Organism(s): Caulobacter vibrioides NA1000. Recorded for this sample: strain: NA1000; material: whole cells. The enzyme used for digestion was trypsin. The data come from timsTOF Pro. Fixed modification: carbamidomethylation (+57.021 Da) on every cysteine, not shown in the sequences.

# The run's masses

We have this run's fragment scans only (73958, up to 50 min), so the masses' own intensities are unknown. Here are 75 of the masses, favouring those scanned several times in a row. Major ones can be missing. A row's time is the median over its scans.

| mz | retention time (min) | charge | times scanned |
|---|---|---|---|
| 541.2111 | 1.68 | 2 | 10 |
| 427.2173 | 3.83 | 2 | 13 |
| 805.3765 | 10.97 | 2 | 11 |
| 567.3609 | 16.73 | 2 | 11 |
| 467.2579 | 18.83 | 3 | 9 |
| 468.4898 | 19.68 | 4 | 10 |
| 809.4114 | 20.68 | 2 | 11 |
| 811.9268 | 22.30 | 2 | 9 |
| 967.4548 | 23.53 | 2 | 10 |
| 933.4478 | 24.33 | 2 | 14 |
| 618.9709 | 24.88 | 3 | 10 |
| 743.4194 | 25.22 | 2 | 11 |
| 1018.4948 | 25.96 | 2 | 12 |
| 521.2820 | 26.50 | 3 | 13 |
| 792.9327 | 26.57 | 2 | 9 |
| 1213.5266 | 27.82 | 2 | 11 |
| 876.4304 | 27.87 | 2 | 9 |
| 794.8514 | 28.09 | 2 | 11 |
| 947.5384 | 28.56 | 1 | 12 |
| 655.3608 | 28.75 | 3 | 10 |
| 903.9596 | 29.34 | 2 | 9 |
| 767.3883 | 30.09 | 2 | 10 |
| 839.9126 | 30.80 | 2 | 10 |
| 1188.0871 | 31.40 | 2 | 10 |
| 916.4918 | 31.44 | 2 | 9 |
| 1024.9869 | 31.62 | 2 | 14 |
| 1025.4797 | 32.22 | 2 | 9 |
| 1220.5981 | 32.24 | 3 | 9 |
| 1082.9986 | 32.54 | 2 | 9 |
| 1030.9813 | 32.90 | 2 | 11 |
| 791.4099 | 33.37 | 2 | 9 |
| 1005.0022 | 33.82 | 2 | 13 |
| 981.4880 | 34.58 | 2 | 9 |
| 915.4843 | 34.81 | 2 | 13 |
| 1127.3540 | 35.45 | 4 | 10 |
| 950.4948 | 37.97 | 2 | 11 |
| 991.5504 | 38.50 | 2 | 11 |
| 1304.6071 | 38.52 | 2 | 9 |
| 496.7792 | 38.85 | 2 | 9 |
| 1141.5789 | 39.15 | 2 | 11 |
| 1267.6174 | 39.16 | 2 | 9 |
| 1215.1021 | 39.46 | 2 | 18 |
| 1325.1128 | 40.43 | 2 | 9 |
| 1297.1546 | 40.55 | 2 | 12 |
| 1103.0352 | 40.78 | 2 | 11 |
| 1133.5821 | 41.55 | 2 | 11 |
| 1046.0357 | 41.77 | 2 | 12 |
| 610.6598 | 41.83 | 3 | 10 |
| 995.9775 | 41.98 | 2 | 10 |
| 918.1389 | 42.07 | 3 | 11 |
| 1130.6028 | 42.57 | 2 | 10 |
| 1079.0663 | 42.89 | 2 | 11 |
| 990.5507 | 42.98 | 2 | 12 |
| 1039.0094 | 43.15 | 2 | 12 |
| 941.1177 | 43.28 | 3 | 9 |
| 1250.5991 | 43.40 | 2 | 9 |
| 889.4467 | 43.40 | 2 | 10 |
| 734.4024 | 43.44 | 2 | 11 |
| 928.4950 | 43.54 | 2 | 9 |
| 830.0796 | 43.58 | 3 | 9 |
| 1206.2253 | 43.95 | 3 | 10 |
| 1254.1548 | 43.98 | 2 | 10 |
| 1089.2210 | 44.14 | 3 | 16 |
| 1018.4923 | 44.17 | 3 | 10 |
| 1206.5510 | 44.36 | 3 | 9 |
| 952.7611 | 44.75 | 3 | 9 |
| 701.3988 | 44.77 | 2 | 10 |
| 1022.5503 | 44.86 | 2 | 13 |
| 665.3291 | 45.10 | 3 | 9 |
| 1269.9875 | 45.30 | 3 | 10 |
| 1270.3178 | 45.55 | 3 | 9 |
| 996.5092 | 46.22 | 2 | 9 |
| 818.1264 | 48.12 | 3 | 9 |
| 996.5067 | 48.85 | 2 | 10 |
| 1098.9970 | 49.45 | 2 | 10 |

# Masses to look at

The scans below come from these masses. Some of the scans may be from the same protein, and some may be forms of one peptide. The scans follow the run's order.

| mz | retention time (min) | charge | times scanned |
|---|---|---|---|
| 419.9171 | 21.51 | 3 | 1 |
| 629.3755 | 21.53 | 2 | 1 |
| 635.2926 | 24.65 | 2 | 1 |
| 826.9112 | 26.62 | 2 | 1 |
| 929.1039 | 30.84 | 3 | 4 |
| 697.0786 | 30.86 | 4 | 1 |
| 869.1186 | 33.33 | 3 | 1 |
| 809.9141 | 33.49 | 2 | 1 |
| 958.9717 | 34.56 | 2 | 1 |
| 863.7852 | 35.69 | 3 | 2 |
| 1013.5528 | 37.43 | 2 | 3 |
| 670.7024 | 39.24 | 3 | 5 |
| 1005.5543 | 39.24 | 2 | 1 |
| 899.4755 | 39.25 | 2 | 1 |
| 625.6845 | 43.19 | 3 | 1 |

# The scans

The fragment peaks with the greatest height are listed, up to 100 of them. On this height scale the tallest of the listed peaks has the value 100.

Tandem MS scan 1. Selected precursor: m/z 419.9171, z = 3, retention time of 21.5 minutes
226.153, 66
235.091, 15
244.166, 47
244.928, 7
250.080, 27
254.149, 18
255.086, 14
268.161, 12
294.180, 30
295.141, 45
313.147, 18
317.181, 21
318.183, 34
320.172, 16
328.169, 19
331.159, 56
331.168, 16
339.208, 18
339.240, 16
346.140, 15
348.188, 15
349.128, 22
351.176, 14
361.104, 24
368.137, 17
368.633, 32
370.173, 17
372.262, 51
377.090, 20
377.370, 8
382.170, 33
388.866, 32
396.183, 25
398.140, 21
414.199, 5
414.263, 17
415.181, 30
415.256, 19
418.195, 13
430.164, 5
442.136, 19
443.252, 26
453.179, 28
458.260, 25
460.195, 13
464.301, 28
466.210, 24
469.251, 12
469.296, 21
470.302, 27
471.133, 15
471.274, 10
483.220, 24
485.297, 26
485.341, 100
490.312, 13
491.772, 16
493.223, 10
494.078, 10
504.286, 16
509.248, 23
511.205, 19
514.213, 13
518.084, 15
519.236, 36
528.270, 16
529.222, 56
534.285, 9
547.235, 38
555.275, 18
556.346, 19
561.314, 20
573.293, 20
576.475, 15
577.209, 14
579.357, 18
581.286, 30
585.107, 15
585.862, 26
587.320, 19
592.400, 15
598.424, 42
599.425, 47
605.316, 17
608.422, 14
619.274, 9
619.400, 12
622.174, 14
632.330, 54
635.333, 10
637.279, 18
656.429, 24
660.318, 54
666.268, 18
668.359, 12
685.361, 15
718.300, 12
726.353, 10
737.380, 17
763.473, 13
Top candidate: SDKSELLLKPK, probability 0.99
Explained peaks:
mz,ion
485.341,y4
226.153,y2-18
529.222,b5-18
331.159,b3
632.330,a6
660.318,b6
372.262,y3
244.166,y2
598.424,y5
547.235,b5
464.301,y8(2+)
443.252,int(SELL)
585.862,y10(2+)
458.260,int(KSEL)
313.147,b3-18
339.240,int(LKP)
418.195,b4

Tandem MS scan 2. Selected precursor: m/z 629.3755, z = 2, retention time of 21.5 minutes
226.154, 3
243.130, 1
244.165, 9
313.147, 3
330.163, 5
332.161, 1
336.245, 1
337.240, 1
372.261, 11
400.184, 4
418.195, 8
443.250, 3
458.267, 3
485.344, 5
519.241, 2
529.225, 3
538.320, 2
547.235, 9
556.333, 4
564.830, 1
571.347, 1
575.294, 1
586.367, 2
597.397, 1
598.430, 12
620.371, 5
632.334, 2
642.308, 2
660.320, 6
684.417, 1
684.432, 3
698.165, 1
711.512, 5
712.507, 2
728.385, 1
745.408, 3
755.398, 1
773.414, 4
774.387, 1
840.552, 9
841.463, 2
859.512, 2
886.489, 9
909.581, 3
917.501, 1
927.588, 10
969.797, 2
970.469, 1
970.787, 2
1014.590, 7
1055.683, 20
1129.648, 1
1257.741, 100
Same neutral mass as scan 1, in a different charge state and at about the same time. Shared peaks include scan 1's b4, b5, b6, y2, y3, y4 and y5.
Top candidate: SDKSELLLKPK, probability 0.99
Explained peaks:
mz,ion
1257.741,prec
1055.683,y9
598.430,y5
372.261,y3
927.588,y8
840.552,y7
547.235,b5
886.489,b8
244.165,y2
418.195,b4
1014.590,b9
660.320,b6
485.344,y4
620.371,prec-18(2+)
711.512,y6
773.414,b7
400.184,b4-18
529.225,b5-18
443.250,int(SELL)
909.581,y8-18
745.408,a7
226.154,y2-18
313.147,b3-18
642.308,b6-18
519.241,a5
755.398,b7-18

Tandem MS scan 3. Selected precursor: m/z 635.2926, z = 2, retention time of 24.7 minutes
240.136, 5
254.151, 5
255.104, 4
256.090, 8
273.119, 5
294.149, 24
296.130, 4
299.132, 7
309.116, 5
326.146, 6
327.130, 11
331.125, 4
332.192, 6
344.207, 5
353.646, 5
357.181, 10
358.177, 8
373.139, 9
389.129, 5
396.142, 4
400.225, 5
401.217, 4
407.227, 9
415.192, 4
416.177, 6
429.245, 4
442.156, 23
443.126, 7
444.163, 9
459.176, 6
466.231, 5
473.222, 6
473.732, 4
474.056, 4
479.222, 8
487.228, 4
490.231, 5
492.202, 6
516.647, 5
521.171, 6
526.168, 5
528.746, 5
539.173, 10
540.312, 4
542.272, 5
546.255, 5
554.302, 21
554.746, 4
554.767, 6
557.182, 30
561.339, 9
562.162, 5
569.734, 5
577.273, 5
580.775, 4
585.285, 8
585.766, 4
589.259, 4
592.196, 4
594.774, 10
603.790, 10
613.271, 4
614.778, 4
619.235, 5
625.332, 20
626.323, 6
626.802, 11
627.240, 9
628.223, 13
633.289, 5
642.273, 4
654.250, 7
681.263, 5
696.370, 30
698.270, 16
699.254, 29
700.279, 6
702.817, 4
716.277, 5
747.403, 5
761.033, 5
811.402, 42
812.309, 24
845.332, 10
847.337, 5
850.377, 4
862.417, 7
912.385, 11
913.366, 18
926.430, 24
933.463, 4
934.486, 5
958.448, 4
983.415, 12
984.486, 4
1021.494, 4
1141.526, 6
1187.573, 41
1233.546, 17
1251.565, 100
Top candidate: QGSADDAAFIM[+15.9949]K, probability 0.99
Explained peaks:
mz,ion
811.402,y7
696.370,y6
557.182,b6-17
699.254,b8-17
926.430,y8
294.149,y2
442.156,b5-17
554.302,y4
625.332,y5
698.270,b8-18
628.223,b7-17
327.130,b4-17
845.332,b9-18
407.227,y3
627.240,b7-18
561.339,y5-64
256.090,b3-17
459.176,b5
326.146,b4-18
1141.526,y11
490.231,y9-18(2+)
273.119,b3
389.129,int(SADD)
747.403,y7-64
716.277,b8
933.463,y9-64
255.104,b3-18
331.125,int(GSAD)

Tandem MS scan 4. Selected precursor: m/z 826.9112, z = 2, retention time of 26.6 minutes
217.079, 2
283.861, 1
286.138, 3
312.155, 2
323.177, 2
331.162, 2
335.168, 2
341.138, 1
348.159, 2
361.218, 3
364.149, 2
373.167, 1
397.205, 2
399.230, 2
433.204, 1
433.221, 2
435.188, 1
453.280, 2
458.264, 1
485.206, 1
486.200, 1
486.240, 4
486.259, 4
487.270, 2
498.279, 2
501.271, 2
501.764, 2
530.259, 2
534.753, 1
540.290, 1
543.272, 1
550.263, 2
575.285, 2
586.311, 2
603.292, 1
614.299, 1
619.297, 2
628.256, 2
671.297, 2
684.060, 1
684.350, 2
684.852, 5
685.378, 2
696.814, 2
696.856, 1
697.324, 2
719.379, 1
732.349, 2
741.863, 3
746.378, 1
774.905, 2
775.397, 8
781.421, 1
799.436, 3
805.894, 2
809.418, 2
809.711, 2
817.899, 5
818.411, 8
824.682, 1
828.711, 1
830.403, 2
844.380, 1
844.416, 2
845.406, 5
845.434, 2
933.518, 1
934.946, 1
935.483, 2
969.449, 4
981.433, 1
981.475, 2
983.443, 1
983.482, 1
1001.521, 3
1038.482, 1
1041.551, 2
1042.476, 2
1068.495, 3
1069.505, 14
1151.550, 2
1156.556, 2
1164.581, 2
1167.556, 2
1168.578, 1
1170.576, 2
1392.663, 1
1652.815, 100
Top candidate: GIDLSVSHCVSHSVR, probability 0.99
Explained peaks:
mz,ion
1652.815,prec
818.411,prec-17(2+)
817.899,prec-18(2+)
486.259,b5
969.449,b9
286.138,b3
741.863,y13(2+)
361.218,y3
619.297,y11-17(2+)
498.279,y4
844.416,y7
809.418,b8
684.350,y12(2+)
981.475,y8
399.230,b4
575.285,y10-18(2+)
1167.556,y10
781.421,a8
458.264,a5
534.753,b10(2+)

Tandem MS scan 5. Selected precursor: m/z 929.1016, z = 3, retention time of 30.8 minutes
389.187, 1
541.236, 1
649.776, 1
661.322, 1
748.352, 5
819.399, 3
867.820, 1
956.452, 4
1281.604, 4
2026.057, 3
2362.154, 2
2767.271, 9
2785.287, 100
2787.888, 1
Top candidate: HSSGGSSGGAAAATASGMVTIAHASDGGGSIR, probability 0.60
Explained peaks:
mz,ion
2785.287,prec
748.352,y8
956.452,y10
819.399,y9
541.236,b14-18(2+)
661.322,y7

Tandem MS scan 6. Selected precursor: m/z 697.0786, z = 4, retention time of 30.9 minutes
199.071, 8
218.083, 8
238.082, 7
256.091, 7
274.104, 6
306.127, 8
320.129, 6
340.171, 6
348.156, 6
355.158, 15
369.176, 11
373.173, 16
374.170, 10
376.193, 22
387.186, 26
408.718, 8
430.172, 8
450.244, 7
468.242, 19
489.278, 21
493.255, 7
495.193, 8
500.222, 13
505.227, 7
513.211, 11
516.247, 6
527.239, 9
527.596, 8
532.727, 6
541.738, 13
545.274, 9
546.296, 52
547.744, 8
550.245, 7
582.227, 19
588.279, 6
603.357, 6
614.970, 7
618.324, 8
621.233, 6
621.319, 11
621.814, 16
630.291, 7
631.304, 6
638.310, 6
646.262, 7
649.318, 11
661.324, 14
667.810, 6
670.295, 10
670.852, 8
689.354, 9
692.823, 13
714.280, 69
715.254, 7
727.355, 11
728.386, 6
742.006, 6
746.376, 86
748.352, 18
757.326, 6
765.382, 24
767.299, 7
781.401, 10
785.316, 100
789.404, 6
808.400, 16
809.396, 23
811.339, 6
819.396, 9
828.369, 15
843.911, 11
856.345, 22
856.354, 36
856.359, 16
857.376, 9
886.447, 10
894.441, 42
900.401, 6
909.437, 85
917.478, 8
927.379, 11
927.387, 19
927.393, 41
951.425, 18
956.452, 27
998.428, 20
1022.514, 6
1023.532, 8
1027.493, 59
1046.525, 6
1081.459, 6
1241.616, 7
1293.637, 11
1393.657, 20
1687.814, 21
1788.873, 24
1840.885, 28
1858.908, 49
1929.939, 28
Top candidate: HSSGGSSGGAAAATASGMVTIAHASDGGGSIR, probability 0.99
Explained peaks:
mz,ion
785.316,b10
714.280,b9
1027.493,y11
546.296,y6
1858.908,y20
894.441,y19(2+)
927.393,b12
856.354,b11
1840.885,y20-18
1929.939,y21
956.452,y10
489.278,y5
998.428,b13
582.227,b7-18
748.352,y8
808.400,y17(2+)
661.324,y7
692.823,prec-17(4+)
513.211,b6
621.319,y13(2+)
843.911,y18(2+)
727.355,y15-18(2+)
819.396,y9
495.193,b6-18
670.852,y14(2+)
256.091,int(ASD-18)
767.299,b10-18
550.245,b14(2+)
1241.616,y13
274.104,int(ASD)
1081.459,b14-18
757.326,a10
320.129,b8-18(2+)
Looks chimeric with: VDGTLYGAELGGSR [z=2] - b4 373.173, y4 376.193, y6 618.324, b6 649.318, y7 689.354, y8 746.376, y9 909.437

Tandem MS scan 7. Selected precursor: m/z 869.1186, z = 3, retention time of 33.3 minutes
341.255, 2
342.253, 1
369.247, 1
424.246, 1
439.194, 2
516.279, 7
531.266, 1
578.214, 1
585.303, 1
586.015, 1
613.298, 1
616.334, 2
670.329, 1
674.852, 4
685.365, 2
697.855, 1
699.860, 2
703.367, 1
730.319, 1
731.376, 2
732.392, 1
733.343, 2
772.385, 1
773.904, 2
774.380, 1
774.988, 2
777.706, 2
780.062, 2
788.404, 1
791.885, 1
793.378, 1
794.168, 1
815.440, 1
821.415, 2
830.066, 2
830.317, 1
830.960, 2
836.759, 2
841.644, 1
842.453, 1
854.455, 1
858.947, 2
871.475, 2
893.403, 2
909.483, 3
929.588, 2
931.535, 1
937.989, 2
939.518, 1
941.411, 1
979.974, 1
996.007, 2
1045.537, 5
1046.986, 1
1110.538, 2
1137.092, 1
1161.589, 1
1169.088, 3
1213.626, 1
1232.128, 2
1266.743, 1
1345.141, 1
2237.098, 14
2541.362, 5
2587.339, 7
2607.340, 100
Top candidate: VGLVM[+15.9949]NTGTGLTPHPEVQAAVNNAAK, probability 0.90
Explained peaks:
mz,ion
2237.098,y22
516.279,b5
1045.537,y21(2+)
674.852,y13(2+)
909.483,y18(2+)
937.989,y19(2+)
616.334,y6
731.376,b7
1110.538,y22-17(2+)
858.947,y17(2+)
341.255,a4
773.904,y15(2+)
697.855,b14(2+)
788.404,b8
369.247,b4
613.298,b6-17

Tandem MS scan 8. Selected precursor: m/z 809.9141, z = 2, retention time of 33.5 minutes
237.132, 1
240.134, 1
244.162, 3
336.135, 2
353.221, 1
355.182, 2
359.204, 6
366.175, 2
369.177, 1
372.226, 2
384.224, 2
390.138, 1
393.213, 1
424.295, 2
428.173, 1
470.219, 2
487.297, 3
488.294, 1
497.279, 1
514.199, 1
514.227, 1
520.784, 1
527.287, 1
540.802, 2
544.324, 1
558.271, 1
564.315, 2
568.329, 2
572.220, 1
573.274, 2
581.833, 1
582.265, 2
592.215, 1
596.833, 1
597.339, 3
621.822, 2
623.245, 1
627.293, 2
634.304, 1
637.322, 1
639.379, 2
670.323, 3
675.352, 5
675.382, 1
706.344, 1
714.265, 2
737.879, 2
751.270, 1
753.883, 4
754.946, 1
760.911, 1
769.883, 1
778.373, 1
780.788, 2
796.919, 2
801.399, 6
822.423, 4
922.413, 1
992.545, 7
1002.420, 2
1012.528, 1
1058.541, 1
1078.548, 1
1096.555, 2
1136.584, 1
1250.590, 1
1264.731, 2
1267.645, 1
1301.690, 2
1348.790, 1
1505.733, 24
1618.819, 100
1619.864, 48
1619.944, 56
Top candidate: IPAANCGLFGMKPSR, probability 0.98
Explained peaks:
mz,ion
1618.819,prec
1505.733,y14
992.545,y9
359.204,y3
801.399,prec-17(2+)
675.352,y6
822.423,y7
487.297,y4
670.323,b13-18(2+)
627.293,b6
353.221,b4

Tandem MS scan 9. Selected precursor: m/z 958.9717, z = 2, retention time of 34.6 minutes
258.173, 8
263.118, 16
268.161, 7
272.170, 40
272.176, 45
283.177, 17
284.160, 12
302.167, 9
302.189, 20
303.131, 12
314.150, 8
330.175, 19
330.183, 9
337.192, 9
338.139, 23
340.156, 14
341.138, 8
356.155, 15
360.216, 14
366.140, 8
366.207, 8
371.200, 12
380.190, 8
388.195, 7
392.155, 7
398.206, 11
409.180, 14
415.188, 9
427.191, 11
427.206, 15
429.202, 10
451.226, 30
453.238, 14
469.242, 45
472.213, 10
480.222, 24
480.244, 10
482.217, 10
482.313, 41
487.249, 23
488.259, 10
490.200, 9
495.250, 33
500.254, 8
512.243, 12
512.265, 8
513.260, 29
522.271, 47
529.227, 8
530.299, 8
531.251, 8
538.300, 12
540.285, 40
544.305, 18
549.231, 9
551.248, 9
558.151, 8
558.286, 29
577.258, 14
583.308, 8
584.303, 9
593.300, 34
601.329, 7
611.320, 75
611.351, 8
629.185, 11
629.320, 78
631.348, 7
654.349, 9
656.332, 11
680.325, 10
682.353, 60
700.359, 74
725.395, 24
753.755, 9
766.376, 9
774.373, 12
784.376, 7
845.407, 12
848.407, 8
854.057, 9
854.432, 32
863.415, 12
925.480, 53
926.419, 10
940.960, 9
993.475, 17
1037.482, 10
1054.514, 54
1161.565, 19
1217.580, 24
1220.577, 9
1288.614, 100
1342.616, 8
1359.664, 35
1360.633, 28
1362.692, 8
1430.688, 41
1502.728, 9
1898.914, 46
Top candidate: GGTLSAAAAYEAENEPLPR, probability 0.98
Explained peaks:
mz,ion
1288.614,y11
629.320,b8
611.320,b8-18
700.359,b9
682.353,b9-18
1054.514,y9
925.480,y8
469.242,b6-18
482.313,y4
1430.688,y13
272.170,y2
540.285,b7-18
1359.664,y12
854.432,y7
558.286,b7
725.395,y6
1217.580,y10
487.249,b6
845.407,b10-18
863.415,b10
398.206,b5-18
680.325,y12(2+)
1037.482,y9-17
611.351,y5
1342.616,y12-17
601.329,a8

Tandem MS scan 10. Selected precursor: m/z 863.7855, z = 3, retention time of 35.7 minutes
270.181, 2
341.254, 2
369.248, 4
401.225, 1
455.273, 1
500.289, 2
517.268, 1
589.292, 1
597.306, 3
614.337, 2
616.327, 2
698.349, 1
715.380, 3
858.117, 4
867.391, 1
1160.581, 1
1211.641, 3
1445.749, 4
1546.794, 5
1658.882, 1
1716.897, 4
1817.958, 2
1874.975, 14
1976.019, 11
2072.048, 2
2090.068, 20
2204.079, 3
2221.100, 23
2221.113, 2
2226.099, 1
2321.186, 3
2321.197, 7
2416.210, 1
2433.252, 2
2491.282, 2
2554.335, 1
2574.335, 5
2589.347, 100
Compared with scan 7, the neutral mass is about 16.00 Da lighter. Recurring here: that scan's b4. Shifted by that mass: that scan's b5 to 500.289, b7 to 715.380, y22 to 2221.100.
Top candidate: VGLVMNTGTGLTPHPEVQAAVNNAAK, probability 0.90
Explained peaks:
mz,ion
2589.347,prec
2221.100,y22
2090.068,y21
1874.975,y19
1976.019,y20
1546.794,y15
858.117,prec-17(3+)
1716.897,y17
369.248,b4
1445.749,y14
715.380,b7
2204.079,y22-17
597.306,b6-17
1211.641,y12
1817.958,y18
500.289,b5
270.181,b3
341.254,a4
614.337,b6
2433.252,y24
2072.048,y21-18
401.225,int(GLVM)
2416.210,y24-17
698.349,b7-17
1160.581,y23(2+)
517.268,y5

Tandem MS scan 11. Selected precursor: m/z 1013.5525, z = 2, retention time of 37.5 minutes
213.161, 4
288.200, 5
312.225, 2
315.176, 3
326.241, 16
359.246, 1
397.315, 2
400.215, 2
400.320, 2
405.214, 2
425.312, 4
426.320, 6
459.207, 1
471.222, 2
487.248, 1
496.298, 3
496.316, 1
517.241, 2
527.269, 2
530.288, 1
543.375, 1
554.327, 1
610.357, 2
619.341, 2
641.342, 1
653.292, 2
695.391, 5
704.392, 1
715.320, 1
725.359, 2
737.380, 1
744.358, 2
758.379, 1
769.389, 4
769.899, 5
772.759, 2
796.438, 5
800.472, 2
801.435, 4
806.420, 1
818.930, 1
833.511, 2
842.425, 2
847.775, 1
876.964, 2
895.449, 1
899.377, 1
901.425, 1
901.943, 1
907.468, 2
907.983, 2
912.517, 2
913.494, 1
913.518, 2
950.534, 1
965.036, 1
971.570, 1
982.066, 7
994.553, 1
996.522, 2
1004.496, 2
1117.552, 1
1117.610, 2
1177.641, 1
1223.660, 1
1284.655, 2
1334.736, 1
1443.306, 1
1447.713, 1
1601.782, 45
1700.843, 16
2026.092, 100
Top candidate: VIIVPGYGM[+15.9949]AVSQAQHALR, probability 0.99
Explained peaks:
mz,ion
2026.092,prec
1601.782,y15
1700.843,y16
326.241,b3
288.200,y2
695.391,y6
213.161,b2
425.312,b4
496.298,y4
397.315,a4
907.468,y17(2+)
842.425,y16-17(2+)
1284.655,y12
744.358,y14-17(2+)
806.420,y7-17
359.246,y3
1447.713,y13

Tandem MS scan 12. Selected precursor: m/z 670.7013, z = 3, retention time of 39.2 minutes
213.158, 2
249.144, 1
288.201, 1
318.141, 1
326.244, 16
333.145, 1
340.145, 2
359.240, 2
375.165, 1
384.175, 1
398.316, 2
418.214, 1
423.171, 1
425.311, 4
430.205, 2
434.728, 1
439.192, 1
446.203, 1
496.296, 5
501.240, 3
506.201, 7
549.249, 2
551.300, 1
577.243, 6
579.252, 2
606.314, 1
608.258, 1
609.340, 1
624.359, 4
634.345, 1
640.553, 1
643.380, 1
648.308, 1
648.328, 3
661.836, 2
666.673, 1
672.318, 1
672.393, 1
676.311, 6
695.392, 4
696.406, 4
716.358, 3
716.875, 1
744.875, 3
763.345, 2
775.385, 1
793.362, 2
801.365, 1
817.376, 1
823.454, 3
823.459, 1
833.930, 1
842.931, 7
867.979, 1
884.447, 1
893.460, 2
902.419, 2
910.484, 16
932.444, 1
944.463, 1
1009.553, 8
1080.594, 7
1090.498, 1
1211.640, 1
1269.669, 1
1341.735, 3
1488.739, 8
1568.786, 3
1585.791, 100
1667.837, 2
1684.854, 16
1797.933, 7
Against scan 11, this peptide measures about 16.01 Da lighter. The peaks in common include scan 11's b2, b3, b4, y2, y3, y4 and y6. Moved by the same mass: that scan's y15 to 1585.791, y16 to 1684.854.
Top candidate: VIIVPGYGMAVSQAQHALR, probability 0.99
Explained peaks:
mz,ion
1585.791,y15
910.484,y8
1684.854,y16
326.244,b3
1009.553,y9
1488.739,y14
1797.933,y17
1080.594,y10
842.931,y16(2+)
577.243,int(PGYGMA)
496.296,y4
624.359,y5
695.392,y6
425.311,b4
823.454,y7
744.875,y14(2+)
716.358,y13(2+)
1568.786,y15-17
893.460,y8-17
359.240,y3
1667.837,y16-17
213.158,b2
288.201,y2
375.165,int(PGYG)
423.171,int(YGMA)
1211.640,y11
606.314,y11(2+)
833.930,y16-18(2+)

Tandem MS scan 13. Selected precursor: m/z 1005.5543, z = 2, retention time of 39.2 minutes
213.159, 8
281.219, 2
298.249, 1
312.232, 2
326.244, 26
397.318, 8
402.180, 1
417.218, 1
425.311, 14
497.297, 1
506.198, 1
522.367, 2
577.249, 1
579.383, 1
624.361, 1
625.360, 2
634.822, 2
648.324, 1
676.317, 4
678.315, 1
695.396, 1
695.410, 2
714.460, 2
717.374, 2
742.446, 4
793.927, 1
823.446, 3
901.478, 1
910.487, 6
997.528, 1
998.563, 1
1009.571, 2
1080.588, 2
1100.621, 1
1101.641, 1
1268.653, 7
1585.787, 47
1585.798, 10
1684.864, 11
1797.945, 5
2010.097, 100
Same neutral mass as scan 12, at another charge and at about the same time. The peaks in common include scan 12's y6, y7, y8, y9, y10, y15, y16 and y17.
Top candidate: VIIVPGYGMAVSQAQHALR, probability 0.99
Explained peaks:
mz,ion
2010.097,prec
1585.787,y15
326.244,b3
425.311,b4
1684.864,y16
213.159,b2
397.318,a4
1268.653,y12
910.487,y8
1797.945,y17
742.446,b7
823.446,y7
1009.571,y9
522.367,b5
714.460,a7
1080.588,y10
634.822,y12(2+)
577.249,int(PGYGMA)
579.383,b6
298.249,a3
695.396,y6
624.361,y5
1100.621,b11

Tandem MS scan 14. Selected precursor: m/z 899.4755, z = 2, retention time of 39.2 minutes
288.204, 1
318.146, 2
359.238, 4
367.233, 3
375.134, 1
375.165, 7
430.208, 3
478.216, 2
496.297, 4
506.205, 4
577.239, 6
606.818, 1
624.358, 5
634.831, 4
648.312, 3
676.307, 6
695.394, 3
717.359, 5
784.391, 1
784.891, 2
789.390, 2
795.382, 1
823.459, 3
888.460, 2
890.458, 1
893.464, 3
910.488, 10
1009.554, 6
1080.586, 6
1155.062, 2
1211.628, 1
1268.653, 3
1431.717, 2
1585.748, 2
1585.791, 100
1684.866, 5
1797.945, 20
Compared with scan 12, this peptide measures about 212.15 Da lighter. Shared peaks include scan 12's y6, y7, y8, y9, y10, y11, y15 and y16.
Top candidate: IVPGYGMAVSQAQHALR, probability 0.99
Explained peaks:
mz,ion
1585.791,y15
1797.945,prec
910.488,y8
375.165,int(PGYG)
1009.554,y9
1080.586,y10
1684.866,y16
624.358,y5
359.238,y3
496.297,y4
634.831,y12(2+)
506.205,int(PGYGM)
893.464,y8-17
695.394,y6
1268.653,y12
367.233,b4
823.459,y7
784.891,y15-17(2+)
789.390,b8
318.146,int(PGY)
888.460,b9
1431.717,y13
1211.628,y11
784.391,y15-18(2+)
288.204,y2
890.458,prec-18(2+)

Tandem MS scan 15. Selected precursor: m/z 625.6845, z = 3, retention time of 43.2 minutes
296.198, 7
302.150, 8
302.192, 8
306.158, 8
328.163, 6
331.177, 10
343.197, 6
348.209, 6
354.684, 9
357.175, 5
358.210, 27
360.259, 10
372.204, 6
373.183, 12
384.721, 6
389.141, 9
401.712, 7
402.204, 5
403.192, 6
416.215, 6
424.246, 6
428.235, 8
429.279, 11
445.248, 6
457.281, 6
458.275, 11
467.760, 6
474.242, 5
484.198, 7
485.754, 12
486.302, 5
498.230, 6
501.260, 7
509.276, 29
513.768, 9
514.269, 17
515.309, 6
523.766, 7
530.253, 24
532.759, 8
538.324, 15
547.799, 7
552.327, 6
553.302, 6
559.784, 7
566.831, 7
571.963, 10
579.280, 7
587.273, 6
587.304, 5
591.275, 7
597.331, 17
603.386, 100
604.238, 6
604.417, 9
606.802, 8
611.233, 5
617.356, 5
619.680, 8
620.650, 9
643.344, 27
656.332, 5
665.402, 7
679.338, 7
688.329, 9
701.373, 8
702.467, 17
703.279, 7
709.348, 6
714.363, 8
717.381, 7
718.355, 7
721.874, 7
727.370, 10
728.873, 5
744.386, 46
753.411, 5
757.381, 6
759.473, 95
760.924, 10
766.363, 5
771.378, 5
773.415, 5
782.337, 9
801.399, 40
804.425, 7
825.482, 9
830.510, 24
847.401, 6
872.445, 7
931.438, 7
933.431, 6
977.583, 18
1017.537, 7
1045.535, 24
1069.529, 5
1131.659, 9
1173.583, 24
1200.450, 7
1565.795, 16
Top candidate: AKSDQLTGPFAGVPFLVK, probability 0.99
Explained peaks:
mz,ion
603.386,y5
759.473,y7
744.386,b7
801.399,b8
358.210,int(PFL)
643.344,b6
530.253,b5
1045.535,b10
1173.583,b12
830.510,y8
977.583,y9
702.467,y6
514.269,b10-18(2+)
727.370,b7-17
1131.659,y11
302.150,int(GPF)
302.192,y5(2+)
619.680,prec-18(3+)
1017.537,a10
343.197,int(QLT)
457.281,int(VPFL)
402.204,b4
357.175,int(DQL)
587.304,b12(2+)
773.415,a8

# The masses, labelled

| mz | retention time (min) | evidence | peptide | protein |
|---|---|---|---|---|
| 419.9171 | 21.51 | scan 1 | SDKSELLLKPK | ATP12 family chaperone protein (A0A0H3C829) |
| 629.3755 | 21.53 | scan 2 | SDKSELLLKPK | ATP12 family chaperone protein (A0A0H3C829) |
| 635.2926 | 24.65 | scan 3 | QGSADDAAFIM[+15.9949]K | NAD(P) transhydrogenase subunit beta (A0A0H3CEU9) |
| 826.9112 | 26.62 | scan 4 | GIDLSVSHCVSHSVR | Amidase family protein (A0A0H3C7T1) |
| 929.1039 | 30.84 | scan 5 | HSSGGSSGGAAAATASGMVTIAHASDGGGSIR (uncertain) | Amidase family protein (A0A0H3C7T1), if the peptide is right |
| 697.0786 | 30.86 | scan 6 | HSSGGSSGGAAAATASGMVTIAHASDGGGSIR | Amidase family protein (A0A0H3C7T1) |
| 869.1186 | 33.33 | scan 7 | VGLVM[+15.9949]NTGTGLTPHPEVQAAVNNAAK | Amidase family protein (A0A0H3C7T1) |
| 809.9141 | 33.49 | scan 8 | IPAANCGLFGMKPSR | Amidase family protein (A0A0H3C7T1) |
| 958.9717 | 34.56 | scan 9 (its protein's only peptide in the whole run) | GGTLSAAAAYEAENEPLPR | pbpZ (rests on one peptide) |
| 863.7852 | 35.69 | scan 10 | VGLVMNTGTGLTPHPEVQAAVNNAAK | Amidase family protein (A0A0H3C7T1) |
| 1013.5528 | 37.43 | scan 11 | VIIVPGYGM[+15.9949]AVSQAQHALR | NAD(P) transhydrogenase subunit beta (A0A0H3CEU9) |
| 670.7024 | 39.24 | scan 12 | VIIVPGYGMAVSQAQHALR | NAD(P) transhydrogenase subunit beta (A0A0H3CEU9) |
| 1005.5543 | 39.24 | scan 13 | VIIVPGYGMAVSQAQHALR | NAD(P) transhydrogenase subunit beta (A0A0H3CEU9) |
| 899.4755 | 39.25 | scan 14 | IVPGYGMAVSQAQHALR | NAD(P) transhydrogenase subunit beta (A0A0H3CEU9) |
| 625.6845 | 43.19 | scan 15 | AKSDQLTGPFAGVPFLVK | Amidase family protein (A0A0H3C7T1) |

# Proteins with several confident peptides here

- Scans 3, 11, 12, 13 and 14: 3 peptides of NAD(P) transhydrogenase subunit beta (CCNA_03412, A0A0H3CEU9). These scans cover residues 303-314 and 319-337 of its 472 residues.
- Scans 4, 6, 7, 8, 10 and 15: 5 peptides of Amidase family protein (CCNA_01384, A0A0H3C7T1). These scans cover residues 85-102, 173-219, 231-245 and 279-304 of its 495 residues. Scan 5 may belong here too.